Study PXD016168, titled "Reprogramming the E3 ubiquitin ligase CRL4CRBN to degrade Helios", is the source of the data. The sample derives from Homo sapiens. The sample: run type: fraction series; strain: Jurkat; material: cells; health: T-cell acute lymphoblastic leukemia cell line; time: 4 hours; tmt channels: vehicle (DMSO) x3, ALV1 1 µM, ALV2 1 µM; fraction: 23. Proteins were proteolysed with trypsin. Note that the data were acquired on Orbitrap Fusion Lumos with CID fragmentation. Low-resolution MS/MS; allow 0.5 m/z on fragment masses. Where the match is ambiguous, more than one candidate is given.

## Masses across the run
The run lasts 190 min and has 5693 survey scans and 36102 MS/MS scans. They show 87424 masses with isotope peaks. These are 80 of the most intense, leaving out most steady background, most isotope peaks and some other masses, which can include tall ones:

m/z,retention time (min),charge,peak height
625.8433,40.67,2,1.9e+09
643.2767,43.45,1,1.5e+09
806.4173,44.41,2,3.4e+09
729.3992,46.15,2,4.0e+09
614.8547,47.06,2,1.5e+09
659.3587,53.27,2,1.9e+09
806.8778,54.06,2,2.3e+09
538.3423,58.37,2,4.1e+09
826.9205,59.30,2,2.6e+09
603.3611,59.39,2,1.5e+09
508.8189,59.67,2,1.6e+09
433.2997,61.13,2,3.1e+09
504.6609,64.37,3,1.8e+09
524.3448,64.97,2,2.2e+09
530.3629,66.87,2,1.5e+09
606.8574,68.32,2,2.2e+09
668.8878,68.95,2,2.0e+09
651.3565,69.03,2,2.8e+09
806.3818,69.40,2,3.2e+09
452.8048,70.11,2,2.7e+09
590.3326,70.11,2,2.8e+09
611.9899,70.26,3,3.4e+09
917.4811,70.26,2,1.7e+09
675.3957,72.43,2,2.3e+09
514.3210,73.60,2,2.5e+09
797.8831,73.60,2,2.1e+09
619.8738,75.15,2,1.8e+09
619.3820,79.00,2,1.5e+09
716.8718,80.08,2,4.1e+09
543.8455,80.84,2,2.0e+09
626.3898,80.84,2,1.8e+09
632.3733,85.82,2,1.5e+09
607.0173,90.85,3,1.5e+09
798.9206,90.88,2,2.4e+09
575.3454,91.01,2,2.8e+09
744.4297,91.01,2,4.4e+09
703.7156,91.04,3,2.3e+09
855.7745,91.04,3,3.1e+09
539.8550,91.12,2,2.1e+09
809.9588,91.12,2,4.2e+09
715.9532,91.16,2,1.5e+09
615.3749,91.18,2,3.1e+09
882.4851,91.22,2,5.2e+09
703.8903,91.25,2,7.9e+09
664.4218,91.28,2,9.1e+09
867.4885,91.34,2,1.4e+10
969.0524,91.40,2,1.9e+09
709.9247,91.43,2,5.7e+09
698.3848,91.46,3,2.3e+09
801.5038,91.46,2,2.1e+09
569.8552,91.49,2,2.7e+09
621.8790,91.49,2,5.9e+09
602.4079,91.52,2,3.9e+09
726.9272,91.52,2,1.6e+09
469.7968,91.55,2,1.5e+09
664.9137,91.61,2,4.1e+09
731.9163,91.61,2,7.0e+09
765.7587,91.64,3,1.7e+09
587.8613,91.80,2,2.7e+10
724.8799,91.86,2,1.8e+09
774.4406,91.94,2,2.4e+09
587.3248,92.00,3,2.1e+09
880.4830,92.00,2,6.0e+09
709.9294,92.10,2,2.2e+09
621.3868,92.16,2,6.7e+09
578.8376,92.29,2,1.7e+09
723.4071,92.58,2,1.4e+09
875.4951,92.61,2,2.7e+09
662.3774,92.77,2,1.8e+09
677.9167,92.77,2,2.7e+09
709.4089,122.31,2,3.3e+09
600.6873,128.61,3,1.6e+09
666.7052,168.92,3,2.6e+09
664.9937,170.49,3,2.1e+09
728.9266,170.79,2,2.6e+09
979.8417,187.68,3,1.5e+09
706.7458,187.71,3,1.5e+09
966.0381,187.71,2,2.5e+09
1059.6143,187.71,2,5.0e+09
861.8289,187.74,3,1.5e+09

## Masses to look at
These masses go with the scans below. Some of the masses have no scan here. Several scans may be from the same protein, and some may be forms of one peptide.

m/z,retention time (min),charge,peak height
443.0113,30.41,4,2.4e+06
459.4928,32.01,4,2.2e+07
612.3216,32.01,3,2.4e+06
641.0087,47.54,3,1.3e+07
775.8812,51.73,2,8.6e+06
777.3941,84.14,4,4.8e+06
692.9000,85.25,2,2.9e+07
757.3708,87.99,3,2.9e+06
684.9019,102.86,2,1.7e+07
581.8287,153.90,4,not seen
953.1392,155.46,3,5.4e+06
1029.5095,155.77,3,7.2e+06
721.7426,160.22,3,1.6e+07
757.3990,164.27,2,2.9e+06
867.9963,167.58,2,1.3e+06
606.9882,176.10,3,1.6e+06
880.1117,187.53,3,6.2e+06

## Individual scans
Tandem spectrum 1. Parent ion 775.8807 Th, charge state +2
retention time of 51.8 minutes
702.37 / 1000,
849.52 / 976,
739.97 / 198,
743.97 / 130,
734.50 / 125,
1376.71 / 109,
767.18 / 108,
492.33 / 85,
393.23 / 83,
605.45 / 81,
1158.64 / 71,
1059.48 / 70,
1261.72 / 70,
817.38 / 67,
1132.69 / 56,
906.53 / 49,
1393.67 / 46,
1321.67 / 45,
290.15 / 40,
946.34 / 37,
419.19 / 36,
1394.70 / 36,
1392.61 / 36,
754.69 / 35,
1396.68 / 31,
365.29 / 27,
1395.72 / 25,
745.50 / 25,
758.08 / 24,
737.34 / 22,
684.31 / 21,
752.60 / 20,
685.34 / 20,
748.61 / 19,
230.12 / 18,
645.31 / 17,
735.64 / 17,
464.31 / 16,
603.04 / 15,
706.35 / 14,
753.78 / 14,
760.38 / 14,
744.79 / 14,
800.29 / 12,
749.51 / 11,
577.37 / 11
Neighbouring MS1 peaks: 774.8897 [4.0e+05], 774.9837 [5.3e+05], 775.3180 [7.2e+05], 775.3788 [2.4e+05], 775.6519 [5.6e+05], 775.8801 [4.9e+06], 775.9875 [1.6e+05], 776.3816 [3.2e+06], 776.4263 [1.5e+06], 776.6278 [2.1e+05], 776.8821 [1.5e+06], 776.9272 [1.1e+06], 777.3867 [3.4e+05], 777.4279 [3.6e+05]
Assignments: 290.15 [y2] | 365.29 [a1] | 393.23 [b1] | 419.19 [y3] | 492.33 [b2] | 605.45 [b3] | 684.31 [y6-18] | 702.37 [y6] | 734.50 [b4] | 735.64 [b4 M+1] | 767.18 [precursor-18^2] | 817.38 [y7] | 849.52 [b5] | 906.53 [b6] | 946.34 [y8] | 1059.48 [y9] | 1132.69 [b8] | 1158.64 [y10] | 1261.72 [b9] | 1376.71 [b10]
Assignment: [TMT6plex]-YVLEDGPEEDR, probability 99%
Protein: Tubulin-specific chaperone E (TBCE, Q15813)

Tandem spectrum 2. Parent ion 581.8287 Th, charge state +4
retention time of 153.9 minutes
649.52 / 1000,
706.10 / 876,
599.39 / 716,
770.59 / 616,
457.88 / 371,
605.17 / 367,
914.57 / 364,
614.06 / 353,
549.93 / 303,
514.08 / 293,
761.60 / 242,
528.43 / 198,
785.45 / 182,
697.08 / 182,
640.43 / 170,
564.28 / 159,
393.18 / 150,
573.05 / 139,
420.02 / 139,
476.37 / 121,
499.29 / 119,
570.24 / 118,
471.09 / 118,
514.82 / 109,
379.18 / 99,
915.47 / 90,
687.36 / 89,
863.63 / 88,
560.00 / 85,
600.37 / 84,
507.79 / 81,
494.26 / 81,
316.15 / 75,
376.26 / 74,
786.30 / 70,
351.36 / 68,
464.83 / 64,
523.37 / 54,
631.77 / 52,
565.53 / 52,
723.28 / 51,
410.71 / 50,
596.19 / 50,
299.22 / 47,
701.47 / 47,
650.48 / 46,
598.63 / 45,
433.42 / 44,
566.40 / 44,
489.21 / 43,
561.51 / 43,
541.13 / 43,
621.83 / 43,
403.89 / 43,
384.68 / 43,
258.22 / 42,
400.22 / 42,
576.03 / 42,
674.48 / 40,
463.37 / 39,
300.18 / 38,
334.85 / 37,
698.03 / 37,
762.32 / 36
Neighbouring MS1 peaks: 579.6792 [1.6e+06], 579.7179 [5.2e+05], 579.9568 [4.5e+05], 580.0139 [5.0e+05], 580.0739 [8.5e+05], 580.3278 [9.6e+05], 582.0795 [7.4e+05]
Assignments: 376.26 [y1] | 400.22 [b2] | 420.02 [y5^2] | 457.88 [b6^2] | 463.37 [y2] | 471.09 [y10^3] | 476.37 [y6^2] | 528.43 [b3] | 549.93 [b8^2] | 564.28 [y3] | 599.39 [b4] | 600.37 [b4 M+1] | 605.17 [b9-18^2 or y8-18^2] | 614.06 [y8^2 or b9^2] | 640.43 [y9-18^2] | 649.52 [y9^2] | 687.36 [b10^2] | 697.08 [y10-18^2] | 701.47 [y4] | 706.10 [y10^2] | 761.60 [y11-18^2] | 770.59 [y11^2] | 785.45 [b5] | 786.30 [b5 M+1] | 863.63 [y12^2] | 914.57 [b6] | 915.47 [b6 M+1]
Assignment: [TMT6plex]-VAQAWELAQFIHHTSK[TMT6plex], probability 99%
Protein: Sphingomyelin phosphodiesterase 2 (SMPD2, O60906)

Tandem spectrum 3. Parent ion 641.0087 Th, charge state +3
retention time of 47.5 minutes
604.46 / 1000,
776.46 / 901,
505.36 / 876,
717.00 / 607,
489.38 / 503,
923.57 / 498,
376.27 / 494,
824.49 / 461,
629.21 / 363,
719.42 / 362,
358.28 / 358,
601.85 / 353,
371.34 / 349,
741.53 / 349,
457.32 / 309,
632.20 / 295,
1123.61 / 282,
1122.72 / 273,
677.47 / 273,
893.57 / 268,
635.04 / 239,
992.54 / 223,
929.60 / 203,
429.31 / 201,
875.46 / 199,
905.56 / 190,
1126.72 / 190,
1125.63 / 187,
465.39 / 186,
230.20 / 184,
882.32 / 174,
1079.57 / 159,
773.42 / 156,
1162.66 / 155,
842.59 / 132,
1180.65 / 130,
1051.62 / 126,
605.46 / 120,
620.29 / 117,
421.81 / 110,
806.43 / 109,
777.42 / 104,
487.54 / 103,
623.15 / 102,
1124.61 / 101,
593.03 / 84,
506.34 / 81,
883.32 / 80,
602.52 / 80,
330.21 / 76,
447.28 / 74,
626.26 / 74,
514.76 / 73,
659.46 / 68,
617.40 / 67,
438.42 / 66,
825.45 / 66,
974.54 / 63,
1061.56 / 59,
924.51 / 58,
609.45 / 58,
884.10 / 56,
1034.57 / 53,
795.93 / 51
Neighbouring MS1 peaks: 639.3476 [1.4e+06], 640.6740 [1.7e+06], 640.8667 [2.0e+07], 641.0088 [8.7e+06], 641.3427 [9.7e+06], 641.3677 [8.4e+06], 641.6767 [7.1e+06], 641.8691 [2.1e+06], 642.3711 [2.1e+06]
Assignments: 358.28 [y1-18] | 371.34 [y4^2] | 376.27 [y1] | 421.81 [y5^2] | 438.42 [b6-18^2] | 447.28 [b6^2] | 465.39 [y6^2] | 489.38 [y2] | 514.76 [y7^2] | 593.03 [y9-18^2] | 601.85 [y9^2] | 604.46 [y3] | 605.46 [y3 M+1] | 635.04 [precursor-18^3] | 717.00 [b11^2] | 719.42 [b4] | 741.53 [y4] | 773.42 [b12^2] | 795.93 [y12^2] | 806.43 [b5] | 842.59 [y5] | 875.46 [b6-18] | 893.57 [b6] | 929.60 [y6] | 974.54 [b7-18] | 992.54 [b7] | 1061.56 [b8-18] | 1079.57 [b8] | 1162.66 [b9-18] | 1180.65 [b9]
Assignment: [TMT6plex]-TIC[Carbamidomethyl]DSSVSTHDLK[TMT6plex], probability 99%
Protein: Tyrosine-protein kinase JAK1 (JAK1, P23458)

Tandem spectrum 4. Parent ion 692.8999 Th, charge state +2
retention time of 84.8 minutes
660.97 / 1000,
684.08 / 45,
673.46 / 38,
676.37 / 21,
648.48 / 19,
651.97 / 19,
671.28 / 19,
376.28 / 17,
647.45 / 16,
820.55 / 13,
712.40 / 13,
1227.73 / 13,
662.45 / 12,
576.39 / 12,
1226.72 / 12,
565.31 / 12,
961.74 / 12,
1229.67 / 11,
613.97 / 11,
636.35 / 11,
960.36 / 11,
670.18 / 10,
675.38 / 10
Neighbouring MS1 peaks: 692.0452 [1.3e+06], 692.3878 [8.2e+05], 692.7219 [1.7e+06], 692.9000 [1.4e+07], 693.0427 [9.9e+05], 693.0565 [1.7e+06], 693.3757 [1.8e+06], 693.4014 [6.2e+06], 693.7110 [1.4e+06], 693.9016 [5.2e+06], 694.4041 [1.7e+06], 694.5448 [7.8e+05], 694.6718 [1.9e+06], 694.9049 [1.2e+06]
Assignments: 376.28 [y1] | 565.31 [b3] | 576.39 [y3] | 673.46 [y4] | 684.08 [precursor-18^2] | 712.40 [b4]
Assignment: [TMT6plex]-TSM[Oxidation]FPSLK[TMT6plex], probability 90%
Protein: Tubulin-specific chaperone E (TBCE, Q15813)

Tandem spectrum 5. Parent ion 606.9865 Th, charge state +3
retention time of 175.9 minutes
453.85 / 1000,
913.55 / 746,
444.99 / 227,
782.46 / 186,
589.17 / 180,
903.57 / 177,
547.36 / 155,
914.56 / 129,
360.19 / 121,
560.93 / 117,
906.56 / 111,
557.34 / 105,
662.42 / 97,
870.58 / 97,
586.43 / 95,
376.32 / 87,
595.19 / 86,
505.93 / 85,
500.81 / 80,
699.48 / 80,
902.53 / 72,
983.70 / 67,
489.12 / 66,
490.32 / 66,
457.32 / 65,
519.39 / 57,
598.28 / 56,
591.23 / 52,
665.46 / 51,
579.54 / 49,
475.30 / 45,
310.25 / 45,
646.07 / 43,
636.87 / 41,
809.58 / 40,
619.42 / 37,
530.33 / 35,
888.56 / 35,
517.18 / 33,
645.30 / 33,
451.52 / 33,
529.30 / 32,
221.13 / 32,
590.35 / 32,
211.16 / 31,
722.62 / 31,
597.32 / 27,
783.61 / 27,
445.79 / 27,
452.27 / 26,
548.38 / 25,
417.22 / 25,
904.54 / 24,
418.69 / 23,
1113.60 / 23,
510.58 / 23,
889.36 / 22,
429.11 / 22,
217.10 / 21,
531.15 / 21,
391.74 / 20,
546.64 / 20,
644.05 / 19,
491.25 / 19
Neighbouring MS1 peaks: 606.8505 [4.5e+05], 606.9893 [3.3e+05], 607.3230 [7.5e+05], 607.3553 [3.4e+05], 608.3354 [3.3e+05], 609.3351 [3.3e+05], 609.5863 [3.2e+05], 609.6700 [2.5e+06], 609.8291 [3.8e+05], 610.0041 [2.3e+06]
Assignments: 376.32 [y1] | 444.99 [y6-18^2] | 453.85 [y6^2] | 457.32 [b5^2] | 505.93 [b6^2] | 519.39 [y7^2] | 530.33 [y3-17] | 547.36 [y3] | 548.38 [y3 M+1] | 619.42 [b3] | 636.87 [b8^2] | 662.42 [y4] | 782.46 [b4] | 783.61 [b4 M+1] | 809.58 [y5] | 888.56 [y6-18] | 889.36 [y6-18 M+1] | 906.56 [y6] | 913.55 [b5] | 914.56 [b5 M+1]
Assignment: [TMT6plex]-FIEYMPFDGNK[TMT6plex], probability 99%
Protein: Molybdenum cofactor biosynthesis protein 1 (MOCS1, Q9NZB8)

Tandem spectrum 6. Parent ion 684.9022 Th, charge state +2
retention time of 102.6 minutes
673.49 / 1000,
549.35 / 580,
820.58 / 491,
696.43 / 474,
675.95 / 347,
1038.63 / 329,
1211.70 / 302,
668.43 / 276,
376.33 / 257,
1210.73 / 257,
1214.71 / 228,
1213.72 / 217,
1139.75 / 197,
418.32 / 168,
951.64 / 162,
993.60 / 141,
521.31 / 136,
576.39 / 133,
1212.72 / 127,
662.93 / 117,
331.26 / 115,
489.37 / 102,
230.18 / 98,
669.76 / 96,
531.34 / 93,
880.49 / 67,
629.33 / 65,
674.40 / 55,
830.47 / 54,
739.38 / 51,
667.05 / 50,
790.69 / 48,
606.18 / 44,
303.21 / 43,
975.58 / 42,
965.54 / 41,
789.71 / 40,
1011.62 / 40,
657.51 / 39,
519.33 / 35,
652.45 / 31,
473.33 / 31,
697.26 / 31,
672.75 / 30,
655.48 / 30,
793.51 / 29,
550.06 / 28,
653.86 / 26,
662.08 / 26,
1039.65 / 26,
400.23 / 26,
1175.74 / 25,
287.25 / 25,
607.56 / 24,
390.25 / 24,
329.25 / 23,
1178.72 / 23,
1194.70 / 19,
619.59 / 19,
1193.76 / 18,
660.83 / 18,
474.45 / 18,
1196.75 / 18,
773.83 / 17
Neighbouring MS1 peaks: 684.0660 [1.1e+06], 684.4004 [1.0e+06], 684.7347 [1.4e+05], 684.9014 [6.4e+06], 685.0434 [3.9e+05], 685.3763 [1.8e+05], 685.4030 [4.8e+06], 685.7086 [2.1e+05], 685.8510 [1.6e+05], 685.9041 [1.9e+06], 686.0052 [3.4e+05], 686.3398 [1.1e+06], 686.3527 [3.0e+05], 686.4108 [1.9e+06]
Compared with scan 4, this peptide measures about 16.00 Da lighter. Recurring here: that scan's y1, y3 and y4. Shifted by that mass: that scan's b3 to 549.35, b4 to 696.43.
Assignments: 303.21 [a1] | 331.26 [b1] | 376.33 [y1] | 390.25 [a2] | 400.23 [b2-18] | 418.32 [b2] | 489.37 [y2] | 521.31 [a3] | 531.34 [b3-18] | 549.35 [b3] | 576.39 [y3] | 655.48 [y4-18] | 668.43 [a4] | 673.49 [y4] | 674.40 [y4 M+1] | 675.95 [precursor-18^2] | 696.43 [b4] | 697.26 [b4 M+1] | 793.51 [b5] | 820.58 [y5] | 880.49 [b6] | 951.64 [y6] | 965.54 [a7] | 975.58 [b7-18] | 993.60 [b7] | 1038.63 [y7] | 1039.65 [y7 M+1]
Assignment: [TMT6plex]-TSMFPSLK[TMT6plex], probability 99%
Protein: Tubulin-specific chaperone E (TBCE, Q15813)

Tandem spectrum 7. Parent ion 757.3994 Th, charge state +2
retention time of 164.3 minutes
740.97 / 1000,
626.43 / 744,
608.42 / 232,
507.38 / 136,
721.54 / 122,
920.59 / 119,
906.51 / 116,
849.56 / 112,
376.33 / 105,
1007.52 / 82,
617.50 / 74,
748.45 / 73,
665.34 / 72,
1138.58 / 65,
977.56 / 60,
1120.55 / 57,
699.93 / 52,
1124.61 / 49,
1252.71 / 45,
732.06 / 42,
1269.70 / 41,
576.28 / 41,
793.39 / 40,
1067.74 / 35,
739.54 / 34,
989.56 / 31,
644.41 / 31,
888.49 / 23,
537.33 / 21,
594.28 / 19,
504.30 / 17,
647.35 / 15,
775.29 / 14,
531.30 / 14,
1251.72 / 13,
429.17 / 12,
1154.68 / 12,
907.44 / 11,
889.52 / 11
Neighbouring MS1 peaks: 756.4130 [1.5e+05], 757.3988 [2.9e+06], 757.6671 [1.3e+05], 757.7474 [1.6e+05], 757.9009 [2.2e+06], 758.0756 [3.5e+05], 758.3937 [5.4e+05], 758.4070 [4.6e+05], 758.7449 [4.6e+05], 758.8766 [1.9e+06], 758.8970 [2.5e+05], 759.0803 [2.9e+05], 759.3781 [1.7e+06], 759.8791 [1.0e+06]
Assignments: 376.33 [y1] | 507.38 [y2] | 576.28 [b5-18] | 594.28 [b5] | 608.42 [y3] | 617.50 [y9-18^2] | 626.43 [y9^2] | 647.35 [b6-18] | 665.34 [b6] | 699.93 [y10^2] | 721.54 [y4] | 748.45 [precursor-18^2] | 793.39 [b7] | 849.56 [y5] | 888.49 [b8-18] | 906.51 [b8] | 907.44 [b8 M+1] | 920.59 [y6] | 989.56 [b9-18] | 1007.52 [b9] | 1067.74 [y7] | 1120.55 [b10-18] | 1138.58 [b10]
Assignment: DFPSFAQLTMK[TMT6plex], probability 99%
Protein: Diphosphomevalonate decarboxylase (MVD, P53602)

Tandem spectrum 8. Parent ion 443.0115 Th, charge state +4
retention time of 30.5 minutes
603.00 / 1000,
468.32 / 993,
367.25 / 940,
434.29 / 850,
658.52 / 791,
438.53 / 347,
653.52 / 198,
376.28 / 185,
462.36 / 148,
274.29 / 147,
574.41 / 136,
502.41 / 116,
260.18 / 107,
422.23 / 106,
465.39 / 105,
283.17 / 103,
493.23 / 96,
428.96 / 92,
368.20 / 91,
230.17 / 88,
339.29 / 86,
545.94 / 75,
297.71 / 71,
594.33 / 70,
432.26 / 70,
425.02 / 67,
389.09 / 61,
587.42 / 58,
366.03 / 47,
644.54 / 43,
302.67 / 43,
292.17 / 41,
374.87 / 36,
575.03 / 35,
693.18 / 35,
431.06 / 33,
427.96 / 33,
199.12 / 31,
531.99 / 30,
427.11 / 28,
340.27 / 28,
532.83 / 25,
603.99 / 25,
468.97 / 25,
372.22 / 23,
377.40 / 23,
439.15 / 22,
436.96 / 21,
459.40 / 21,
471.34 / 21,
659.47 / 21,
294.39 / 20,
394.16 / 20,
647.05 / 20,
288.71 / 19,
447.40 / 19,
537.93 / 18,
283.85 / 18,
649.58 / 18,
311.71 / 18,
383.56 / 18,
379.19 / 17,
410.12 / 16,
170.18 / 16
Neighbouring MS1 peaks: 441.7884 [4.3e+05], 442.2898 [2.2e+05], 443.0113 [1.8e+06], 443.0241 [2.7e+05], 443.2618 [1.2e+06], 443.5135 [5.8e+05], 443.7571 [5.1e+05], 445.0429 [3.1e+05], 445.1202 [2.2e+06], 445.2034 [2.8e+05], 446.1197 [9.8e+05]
Assignments: 283.17 [b3^2] | 339.29 [a1] | 367.25 [b1] | 368.20 [b1 M+1] | 376.28 [y1] | 377.40 [y1 M+1] | 428.96 [y5^2] | 438.53 [precursor-18^4] | 465.39 [b11^3] | 468.32 [y11^3] | 502.41 [y6^2] | 545.94 [y7^2] | 574.41 [y8^2] | 587.42 [y3] | 603.00 [y9^2] | 653.52 [y10^2]
Assignment: [TMT6plex]-HPTGGSFIRPNK[TMT6plex], probability 99%
Protein: Tubulin-specific chaperone E (TBCE, Q15813)

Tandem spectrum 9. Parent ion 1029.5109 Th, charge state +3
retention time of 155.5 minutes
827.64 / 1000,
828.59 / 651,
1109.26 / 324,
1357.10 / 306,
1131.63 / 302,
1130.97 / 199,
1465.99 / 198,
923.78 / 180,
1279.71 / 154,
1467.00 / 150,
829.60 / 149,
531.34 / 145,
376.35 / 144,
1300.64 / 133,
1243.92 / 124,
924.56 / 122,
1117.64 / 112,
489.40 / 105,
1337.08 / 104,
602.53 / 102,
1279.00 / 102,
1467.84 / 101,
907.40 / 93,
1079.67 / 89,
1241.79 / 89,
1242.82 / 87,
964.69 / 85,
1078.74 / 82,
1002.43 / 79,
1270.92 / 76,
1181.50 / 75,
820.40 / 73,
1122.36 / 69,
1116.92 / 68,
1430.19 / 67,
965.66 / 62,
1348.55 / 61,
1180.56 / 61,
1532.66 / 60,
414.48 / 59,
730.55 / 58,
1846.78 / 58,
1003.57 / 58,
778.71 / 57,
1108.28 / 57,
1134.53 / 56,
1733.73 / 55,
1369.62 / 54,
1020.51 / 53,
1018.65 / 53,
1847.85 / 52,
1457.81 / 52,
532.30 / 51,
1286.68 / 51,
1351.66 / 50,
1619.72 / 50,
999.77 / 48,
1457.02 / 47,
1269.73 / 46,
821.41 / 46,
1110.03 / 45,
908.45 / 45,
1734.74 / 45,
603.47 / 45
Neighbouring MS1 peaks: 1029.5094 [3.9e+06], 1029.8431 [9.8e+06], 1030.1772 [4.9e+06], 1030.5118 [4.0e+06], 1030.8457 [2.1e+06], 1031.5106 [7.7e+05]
Assignments: 376.35 [y1] | 414.48 [y5^2] | 489.40 [y2] | 531.34 [b2] | 532.30 [b2 M+1] | 602.53 [y3] | 603.47 [y3 M+1] | 730.55 [y4] | 778.71 [y11^2] | 820.40 [b4] | 821.41 [b4 M+1] | 827.64 [y5] | 828.59 [y5 M+1] | 907.40 [b5] | 908.45 [b5 M+1] | 923.78 [b13^2] | 964.69 [y6] | 965.66 [y6 M+1] | 1002.43 [b6-18] | 1003.57 [b6-18 M+1] | 1020.51 [b6] | 1078.74 [y7] | 1130.97 [b16^2] | 1180.56 [b7] | 1241.79 [y8] | 1242.82 [y8 M+1] | 1269.73 [y19-18^2] | 1279.00 [y19^2]
Assignment: [TMT6plex]-WDC[Carbamidomethyl]ESIC[Carbamidomethyl]STYSNLYNHPQLIK[TMT6plex], probability 99%
Protein: Protein LTV1 homolog (LTV1, Q96GA3)

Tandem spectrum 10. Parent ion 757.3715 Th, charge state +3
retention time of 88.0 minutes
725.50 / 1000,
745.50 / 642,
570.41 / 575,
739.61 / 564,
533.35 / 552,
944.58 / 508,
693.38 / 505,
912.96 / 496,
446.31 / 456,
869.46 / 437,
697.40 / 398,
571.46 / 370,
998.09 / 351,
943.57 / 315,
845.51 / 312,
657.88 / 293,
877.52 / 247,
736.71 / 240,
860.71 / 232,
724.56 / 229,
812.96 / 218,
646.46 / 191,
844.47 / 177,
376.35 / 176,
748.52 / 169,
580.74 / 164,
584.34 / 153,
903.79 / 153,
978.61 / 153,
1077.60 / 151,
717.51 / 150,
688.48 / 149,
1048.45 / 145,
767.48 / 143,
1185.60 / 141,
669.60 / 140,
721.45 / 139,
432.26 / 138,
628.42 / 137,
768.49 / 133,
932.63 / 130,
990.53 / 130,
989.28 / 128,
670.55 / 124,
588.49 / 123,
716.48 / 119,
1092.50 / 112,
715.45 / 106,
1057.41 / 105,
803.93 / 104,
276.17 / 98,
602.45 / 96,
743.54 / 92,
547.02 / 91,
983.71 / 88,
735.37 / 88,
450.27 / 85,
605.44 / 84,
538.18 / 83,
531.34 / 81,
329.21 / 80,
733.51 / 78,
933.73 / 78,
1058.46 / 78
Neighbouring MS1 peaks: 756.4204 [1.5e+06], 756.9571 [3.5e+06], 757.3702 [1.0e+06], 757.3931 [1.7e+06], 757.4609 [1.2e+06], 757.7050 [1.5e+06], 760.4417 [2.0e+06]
Assignments: 276.17 [y2] | 329.21 [b1] | 446.31 [y4] | 533.35 [y5] | 547.02 [y10^2] | 628.42 [b4] | 646.46 [y6] | 688.48 [b11-18^2] | 697.40 [b11^2] | 715.45 [a5] | 717.51 [y7] | 725.50 [b5-18] | 743.54 [b5] | 803.93 [b13-18^2] | 812.96 [b13^2 or y15-18^2] | 869.46 [b14^2] | 877.52 [y8] | 912.96 [b15^2] | 932.63 [b16-18^2] | 978.61 [y9] | 990.53 [b7] | 998.09 [b17^2] | 1048.45 [b18^2] | 1077.60 [b8] | 1092.50 [y10]
Assignment: [TMT6plex]-VAEVDC[Carbamidomethyl]SSTNTC[Carbamidomethyl]ALSGLTR, probability 99%
Protein: Guanine nucleotide exchange factor for Rab-3A (RAB3IL1, Q8TBN0)

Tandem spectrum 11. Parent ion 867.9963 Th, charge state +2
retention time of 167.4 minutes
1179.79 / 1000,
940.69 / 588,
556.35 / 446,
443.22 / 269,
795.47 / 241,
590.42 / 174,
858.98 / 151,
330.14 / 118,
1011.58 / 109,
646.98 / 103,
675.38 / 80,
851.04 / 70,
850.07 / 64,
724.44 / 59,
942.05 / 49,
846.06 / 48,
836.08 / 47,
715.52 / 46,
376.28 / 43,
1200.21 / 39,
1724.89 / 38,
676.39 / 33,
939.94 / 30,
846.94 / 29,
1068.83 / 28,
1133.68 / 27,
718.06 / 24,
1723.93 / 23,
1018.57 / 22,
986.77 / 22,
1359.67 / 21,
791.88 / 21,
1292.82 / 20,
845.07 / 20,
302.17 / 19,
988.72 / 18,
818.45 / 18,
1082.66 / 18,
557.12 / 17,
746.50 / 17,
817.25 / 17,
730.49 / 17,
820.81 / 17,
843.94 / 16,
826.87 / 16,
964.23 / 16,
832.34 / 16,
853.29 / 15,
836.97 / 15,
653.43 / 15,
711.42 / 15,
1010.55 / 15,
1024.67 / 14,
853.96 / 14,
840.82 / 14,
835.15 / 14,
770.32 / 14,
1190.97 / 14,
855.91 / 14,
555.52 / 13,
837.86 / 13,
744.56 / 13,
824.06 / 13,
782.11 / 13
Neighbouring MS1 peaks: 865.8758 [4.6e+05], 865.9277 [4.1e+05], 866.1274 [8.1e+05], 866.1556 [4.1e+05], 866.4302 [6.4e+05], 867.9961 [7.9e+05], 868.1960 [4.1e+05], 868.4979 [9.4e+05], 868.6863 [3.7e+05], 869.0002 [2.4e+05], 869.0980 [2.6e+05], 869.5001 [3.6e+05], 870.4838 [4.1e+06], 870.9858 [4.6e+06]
Assignments: 330.14 [b3] | 376.28 [y1] | 443.22 [b4] | 556.35 [b5] | 590.42 [y9^2] | 646.98 [y10^2] | 653.43 [b6] | 715.52 [y4] | 724.44 [b7] | 795.47 [b8] | 858.98 [precursor-18^2] | 940.69 [y6] | 1011.58 [y7] | 1179.79 [y9] | 1292.82 [y10] | 1359.67 [b13]
Assignment: [Acetyl]-TDALLPAAPQPLEK[TMT6plex], probability 99%
Protein: Rhophilin-2 (RHPN2, Q8IUC4)

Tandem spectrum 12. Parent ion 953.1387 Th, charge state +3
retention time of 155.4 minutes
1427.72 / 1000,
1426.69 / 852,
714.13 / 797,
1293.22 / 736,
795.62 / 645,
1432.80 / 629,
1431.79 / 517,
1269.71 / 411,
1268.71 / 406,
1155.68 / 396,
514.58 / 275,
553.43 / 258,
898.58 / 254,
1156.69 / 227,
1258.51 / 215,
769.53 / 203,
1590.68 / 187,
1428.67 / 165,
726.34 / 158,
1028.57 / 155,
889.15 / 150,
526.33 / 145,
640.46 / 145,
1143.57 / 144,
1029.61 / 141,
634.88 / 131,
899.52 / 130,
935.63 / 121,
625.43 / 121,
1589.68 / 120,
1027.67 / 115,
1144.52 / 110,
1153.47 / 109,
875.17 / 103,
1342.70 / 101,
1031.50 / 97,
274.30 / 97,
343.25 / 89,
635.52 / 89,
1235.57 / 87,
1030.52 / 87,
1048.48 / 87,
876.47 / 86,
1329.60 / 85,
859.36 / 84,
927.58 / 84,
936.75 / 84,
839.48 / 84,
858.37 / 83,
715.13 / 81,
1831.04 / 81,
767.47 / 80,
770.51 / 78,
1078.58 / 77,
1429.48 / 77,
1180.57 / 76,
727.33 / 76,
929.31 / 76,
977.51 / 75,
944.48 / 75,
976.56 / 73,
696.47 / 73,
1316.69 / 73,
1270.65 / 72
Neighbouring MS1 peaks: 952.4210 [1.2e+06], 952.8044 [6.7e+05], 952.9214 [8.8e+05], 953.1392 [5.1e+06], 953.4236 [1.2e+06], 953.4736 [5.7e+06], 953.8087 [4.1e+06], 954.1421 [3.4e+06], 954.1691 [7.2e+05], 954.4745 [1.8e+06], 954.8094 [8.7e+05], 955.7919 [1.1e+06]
Assignments: 274.30 [y2] | 343.25 [b1] | 526.33 [y4] | 553.43 [b3] | 625.43 [y5] | 634.88 [b9^2] | 640.46 [b4] | 696.47 [y6] | 714.13 [y12^2] | 767.47 [y7] | 769.53 [b5] | 770.51 [b5 M+1] | 795.62 [y13^2] | 839.48 [y21^3] | 858.37 [b12^2] | 898.58 [b6] | 899.52 [b6 M+1] | 927.58 [y8] | 1027.67 [b7] | 1028.57 [y9] | 1143.57 [y10] | 1144.52 [y10 M+1] | 1153.47 [y19^2] | 1155.68 [b8] | 1156.69 [b8 M+1] | 1235.57 [b19^2] | 1258.51 [y21^2] | 1268.71 [b9] | 1329.60 [y11] | 1426.69 [y12] | 1431.79 [b10] | 1589.68 [y13] | 1831.04 [y15]
Assignment: [TMT6plex]-LPISEEEQIYPWDTC[Carbamidomethyl]AAVHDVR, probability 99%
Protein: E3 ubiquitin-protein ligase UBR3 (UBR3, Q6ZT12)

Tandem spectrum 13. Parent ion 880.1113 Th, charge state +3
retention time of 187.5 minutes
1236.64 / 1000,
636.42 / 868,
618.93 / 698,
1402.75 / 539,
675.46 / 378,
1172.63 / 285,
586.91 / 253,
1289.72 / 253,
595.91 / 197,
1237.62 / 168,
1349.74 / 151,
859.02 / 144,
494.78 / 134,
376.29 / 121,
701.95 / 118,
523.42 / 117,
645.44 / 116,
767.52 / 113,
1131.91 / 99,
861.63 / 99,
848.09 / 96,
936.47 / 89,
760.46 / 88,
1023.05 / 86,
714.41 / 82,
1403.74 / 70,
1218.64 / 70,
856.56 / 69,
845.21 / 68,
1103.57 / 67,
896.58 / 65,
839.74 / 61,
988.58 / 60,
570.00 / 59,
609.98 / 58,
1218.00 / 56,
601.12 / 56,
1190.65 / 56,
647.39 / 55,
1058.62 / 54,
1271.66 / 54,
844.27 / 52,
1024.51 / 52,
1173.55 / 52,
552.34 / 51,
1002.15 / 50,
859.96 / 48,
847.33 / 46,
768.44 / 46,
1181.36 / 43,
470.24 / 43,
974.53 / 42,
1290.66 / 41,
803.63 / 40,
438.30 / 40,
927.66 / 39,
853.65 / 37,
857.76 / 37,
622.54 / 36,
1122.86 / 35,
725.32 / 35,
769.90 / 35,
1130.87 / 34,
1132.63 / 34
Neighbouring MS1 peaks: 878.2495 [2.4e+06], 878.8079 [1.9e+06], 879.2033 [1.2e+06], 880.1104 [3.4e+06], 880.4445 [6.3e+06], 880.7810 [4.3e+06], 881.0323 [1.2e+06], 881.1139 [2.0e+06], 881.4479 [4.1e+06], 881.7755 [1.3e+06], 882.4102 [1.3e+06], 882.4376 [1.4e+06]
Assignments: 376.29 [y1] | 494.78 [b6^2] | 523.42 [y2] | 595.91 [b8^2] | 618.93 [y8^2] | 636.42 [y3] | 645.44 [b9^2] | 647.39 [b3] | 675.46 [y9^2] | 701.95 [b10^2] | 760.46 [b4] | 767.52 [y4] | 896.58 [y5] | 936.47 [b14^2] | 988.58 [b6] | 1002.15 [b15^2] | 1024.51 [y6] | 1058.62 [b16^2] | 1103.57 [b7] | 1131.91 [b17^2] | 1172.63 [b8-18] | 1190.65 [b8] | 1218.64 [y8-18] | 1236.64 [y8] | 1237.62 [y8 M+1] | 1271.66 [b9-18] | 1289.72 [b9] | 1290.66 [b9 M+1] | 1349.74 [y9] | 1402.75 [b10] | 1403.74 [b10 M+1]
Assignment: [TMT6plex]-C[Carbamidomethyl]QELDLDSVLPDQEMLM[Oxidation]K[TMT6plex], probability 99%
Protein: E3 ubiquitin-protein ligase UBR3 (UBR3, Q6ZT12)

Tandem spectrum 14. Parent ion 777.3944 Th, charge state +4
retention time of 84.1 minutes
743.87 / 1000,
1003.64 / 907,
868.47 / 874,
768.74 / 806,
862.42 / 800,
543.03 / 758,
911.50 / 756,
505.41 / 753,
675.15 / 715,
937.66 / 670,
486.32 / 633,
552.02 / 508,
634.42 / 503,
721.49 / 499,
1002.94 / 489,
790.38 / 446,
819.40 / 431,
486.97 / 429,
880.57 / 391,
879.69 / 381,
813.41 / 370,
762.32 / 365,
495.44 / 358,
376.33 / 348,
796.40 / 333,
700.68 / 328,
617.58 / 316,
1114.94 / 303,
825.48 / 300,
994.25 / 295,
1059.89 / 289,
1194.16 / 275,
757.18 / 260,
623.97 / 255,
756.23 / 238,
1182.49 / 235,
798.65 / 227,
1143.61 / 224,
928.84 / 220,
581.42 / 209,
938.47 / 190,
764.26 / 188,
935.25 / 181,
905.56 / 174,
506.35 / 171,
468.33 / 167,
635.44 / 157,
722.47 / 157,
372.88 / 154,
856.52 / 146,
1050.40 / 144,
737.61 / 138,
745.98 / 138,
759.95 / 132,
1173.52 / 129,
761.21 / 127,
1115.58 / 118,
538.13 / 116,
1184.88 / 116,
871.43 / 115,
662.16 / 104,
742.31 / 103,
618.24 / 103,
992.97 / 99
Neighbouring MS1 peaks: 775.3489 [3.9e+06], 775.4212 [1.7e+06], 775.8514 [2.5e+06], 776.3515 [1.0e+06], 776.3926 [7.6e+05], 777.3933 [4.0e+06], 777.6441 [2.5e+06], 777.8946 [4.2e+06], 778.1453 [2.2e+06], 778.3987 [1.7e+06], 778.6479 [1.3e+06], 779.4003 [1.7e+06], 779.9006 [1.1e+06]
Assignments: 372.88 [b4^2] | 376.33 [y1] | 468.33 [b2] | 495.44 [b7^2] | 505.41 [y2] | 506.35 [y2 M+1] | 552.02 [b8^2] | 581.42 [b3] | 617.58 [b9^2] | 634.42 [y3] | 635.44 [y3 M+1] | 675.15 [b10^2] | 721.49 [y4] | 722.47 [y4 M+1] | 796.40 [b17^3] | 798.65 [y10^2] | 825.48 [b18^3] | 868.47 [b19^3] | 879.69 [y6] | 911.50 [b20^3] | 935.25 [b12^2] | 937.66 [y12^2] | 1002.94 [y13^2] | 1050.40 [b14^2] | 1059.89 [y14^2] | 1114.94 [b15^2] | 1182.49 [y17^2] | 1184.88 [b17-18^2]
Assignment: [TMT6plex]-THIYSGTLMDYK[TMT6plex]DDEGTSEEK[TMT6plex], probability 99%
Protein: Tyrosine-protein kinase JAK1 (JAK1, P23458)

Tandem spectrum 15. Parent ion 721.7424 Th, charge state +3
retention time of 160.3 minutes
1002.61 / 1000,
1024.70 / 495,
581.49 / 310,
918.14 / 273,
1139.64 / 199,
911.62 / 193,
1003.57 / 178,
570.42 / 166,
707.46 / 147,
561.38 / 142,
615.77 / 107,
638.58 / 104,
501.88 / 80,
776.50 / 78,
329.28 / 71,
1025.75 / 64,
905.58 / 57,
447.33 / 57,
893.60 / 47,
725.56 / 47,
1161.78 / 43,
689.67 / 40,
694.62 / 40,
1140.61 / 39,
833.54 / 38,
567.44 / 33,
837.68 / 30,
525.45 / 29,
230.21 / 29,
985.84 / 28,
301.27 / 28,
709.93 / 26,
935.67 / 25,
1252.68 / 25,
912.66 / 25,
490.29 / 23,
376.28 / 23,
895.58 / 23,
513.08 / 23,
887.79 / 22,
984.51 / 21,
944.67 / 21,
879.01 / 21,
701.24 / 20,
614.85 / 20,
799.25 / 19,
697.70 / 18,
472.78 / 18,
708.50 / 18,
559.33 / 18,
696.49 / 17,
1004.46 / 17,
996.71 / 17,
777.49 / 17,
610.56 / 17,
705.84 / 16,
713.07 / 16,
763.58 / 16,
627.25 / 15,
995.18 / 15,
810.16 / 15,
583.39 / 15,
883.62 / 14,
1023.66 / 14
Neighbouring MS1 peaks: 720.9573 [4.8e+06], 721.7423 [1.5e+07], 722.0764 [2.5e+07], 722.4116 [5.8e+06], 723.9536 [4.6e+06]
Assignments: 301.27 [a1] | 329.28 [b1] | 490.29 [y4] | 501.88 [y9^2] | 525.45 [b3] | 561.38 [y5] | 570.42 [y10^2] | 581.49 [b8^2] | 638.58 [b4] | 694.62 [b10^2] | 707.46 [b5-18] | 708.50 [b5-18 M+1] | 725.56 [b5] | 776.50 [y7] | 777.49 [y7 M+1] | 837.68 [b13^2] | 879.01 [b14-18^2] | 893.60 [b6-18] | 905.58 [y8] | 911.62 [b6] | 912.66 [b6 M+1] | 918.14 [y16^2] | 935.67 [b15-18^2] | 944.67 [b15^2] | 1002.61 [y9] | 1003.57 [y9 M+1] | 1024.70 [b7] | 1025.75 [b7 M+1] | 1139.64 [y10] | 1140.61 [y10 M+1] | 1161.78 [b8] | 1252.68 [y11]
Assignment: [TMT6plex]-VPVLSWIHPESQATITR, probability 99%
Protein: Phosphatidylinositol-3-phosphate phosphatase MTMR1 (MTMR1, Q13613)

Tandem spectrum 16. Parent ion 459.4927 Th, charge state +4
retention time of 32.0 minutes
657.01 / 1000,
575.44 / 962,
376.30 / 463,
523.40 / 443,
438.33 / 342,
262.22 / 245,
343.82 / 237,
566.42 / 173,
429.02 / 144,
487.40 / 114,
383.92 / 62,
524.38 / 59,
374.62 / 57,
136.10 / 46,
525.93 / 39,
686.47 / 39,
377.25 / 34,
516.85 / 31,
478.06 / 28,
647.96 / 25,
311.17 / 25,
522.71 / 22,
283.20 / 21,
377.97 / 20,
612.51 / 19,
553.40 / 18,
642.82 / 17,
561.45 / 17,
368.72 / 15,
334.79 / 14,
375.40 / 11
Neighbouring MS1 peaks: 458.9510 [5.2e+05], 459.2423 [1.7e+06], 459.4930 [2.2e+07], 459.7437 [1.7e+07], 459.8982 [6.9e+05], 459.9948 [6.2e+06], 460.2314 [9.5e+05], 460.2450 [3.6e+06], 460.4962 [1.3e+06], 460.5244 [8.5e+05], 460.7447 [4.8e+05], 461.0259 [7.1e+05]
Assignments: 136.10 [Imm-Y] | 262.22 [y2^2] | 343.82 [y3^2] | 376.30 [y1] | 377.25 [y1 M+1] | 487.40 [b11^3] | 516.85 [b8-18^2] | 523.40 [y2] | 524.38 [y2 M+1] | 525.93 [b8^2] | 566.42 [b9-18^2] | 575.44 [b9^2] | 647.96 [b10-18^2] | 657.01 [b10^2] | 686.47 [y3]
Assignment: [TMT6plex]-HDGSHEGTVYFK[TMT6plex], probability 90%
Protein: Tubulin-specific chaperone E (TBCE, Q15813)

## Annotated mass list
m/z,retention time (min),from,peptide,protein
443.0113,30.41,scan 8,[TMT6plex]-HPTGGSFIRPNK[TMT6plex],TBCE
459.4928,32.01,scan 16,[TMT6plex]-HDGSHEGTVYFK[TMT6plex],TBCE
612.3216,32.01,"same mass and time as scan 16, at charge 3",[TMT6plex]-HDGSHEGTVYFK[TMT6plex],TBCE
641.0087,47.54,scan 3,[TMT6plex]-TIC[Carbamidomethyl]DSSVSTHDLK[TMT6plex],JAK1
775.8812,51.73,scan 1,[TMT6plex]-YVLEDGPEEDR,TBCE
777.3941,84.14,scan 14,[TMT6plex]-THIYSGTLMDYK[TMT6plex]DDEGTSEEK[TMT6plex],JAK1
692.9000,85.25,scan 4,[TMT6plex]-TSM[Oxidation]FPSLK[TMT6plex],TBCE
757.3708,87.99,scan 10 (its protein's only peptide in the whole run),[TMT6plex]-VAEVDC[Carbamidomethyl]SSTNTC[Carbamidomethyl]ALSGLTR,RAB3IL1 (rests on one peptide)
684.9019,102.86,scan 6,[TMT6plex]-TSMFPSLK[TMT6plex],TBCE
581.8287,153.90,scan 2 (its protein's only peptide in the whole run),[TMT6plex]-VAQAWELAQFIHHTSK[TMT6plex],SMPD2 (rests on one peptide)
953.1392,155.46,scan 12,[TMT6plex]-LPISEEEQIYPWDTC[Carbamidomethyl]AAVHDVR,UBR3
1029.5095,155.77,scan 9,[TMT6plex]-WDC[Carbamidomethyl]ESIC[Carbamidomethyl]STYSNLYNHPQLIK[TMT6plex],LTV1
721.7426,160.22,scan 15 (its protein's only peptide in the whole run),[TMT6plex]-VPVLSWIHPESQATITR,MTMR1 (rests on one peptide)
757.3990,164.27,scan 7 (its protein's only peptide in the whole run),DFPSFAQLTMK[TMT6plex],MVD (rests on one peptide)
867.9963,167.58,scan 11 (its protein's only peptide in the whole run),[Acetyl]-TDALLPAAPQPLEK[TMT6plex],RHPN2 (rests on one peptide)
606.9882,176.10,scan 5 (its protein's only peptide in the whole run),[TMT6plex]-FIEYMPFDGNK[TMT6plex],MOCS1 (rests on one peptide)
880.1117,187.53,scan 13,[TMT6plex]-C[Carbamidomethyl]QELDLDSVLPDQEMLM[Oxidation]K[TMT6plex],UBR3

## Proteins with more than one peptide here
- Scans 1, 4, 6, 8 and 16: 4 peptides of Tubulin-specific chaperone E (TBCE, Q15813). These scans cover residues 49-60, 63-74, 89-99 and 303-310 of its 527 residues.
- Scans 3 and 14: 2 peptides of Tyrosine-protein kinase JAK1 (JAK1, P23458). These scans cover residues 255-267 and 595-615 of its 1154 residues.
- Scans 12 and 13: 2 peptides of E3 ubiquitin-protein ligase UBR3 (UBR3, Q6ZT12). These scans cover residues 648-665 and 1275-1296 of its 1888 residues.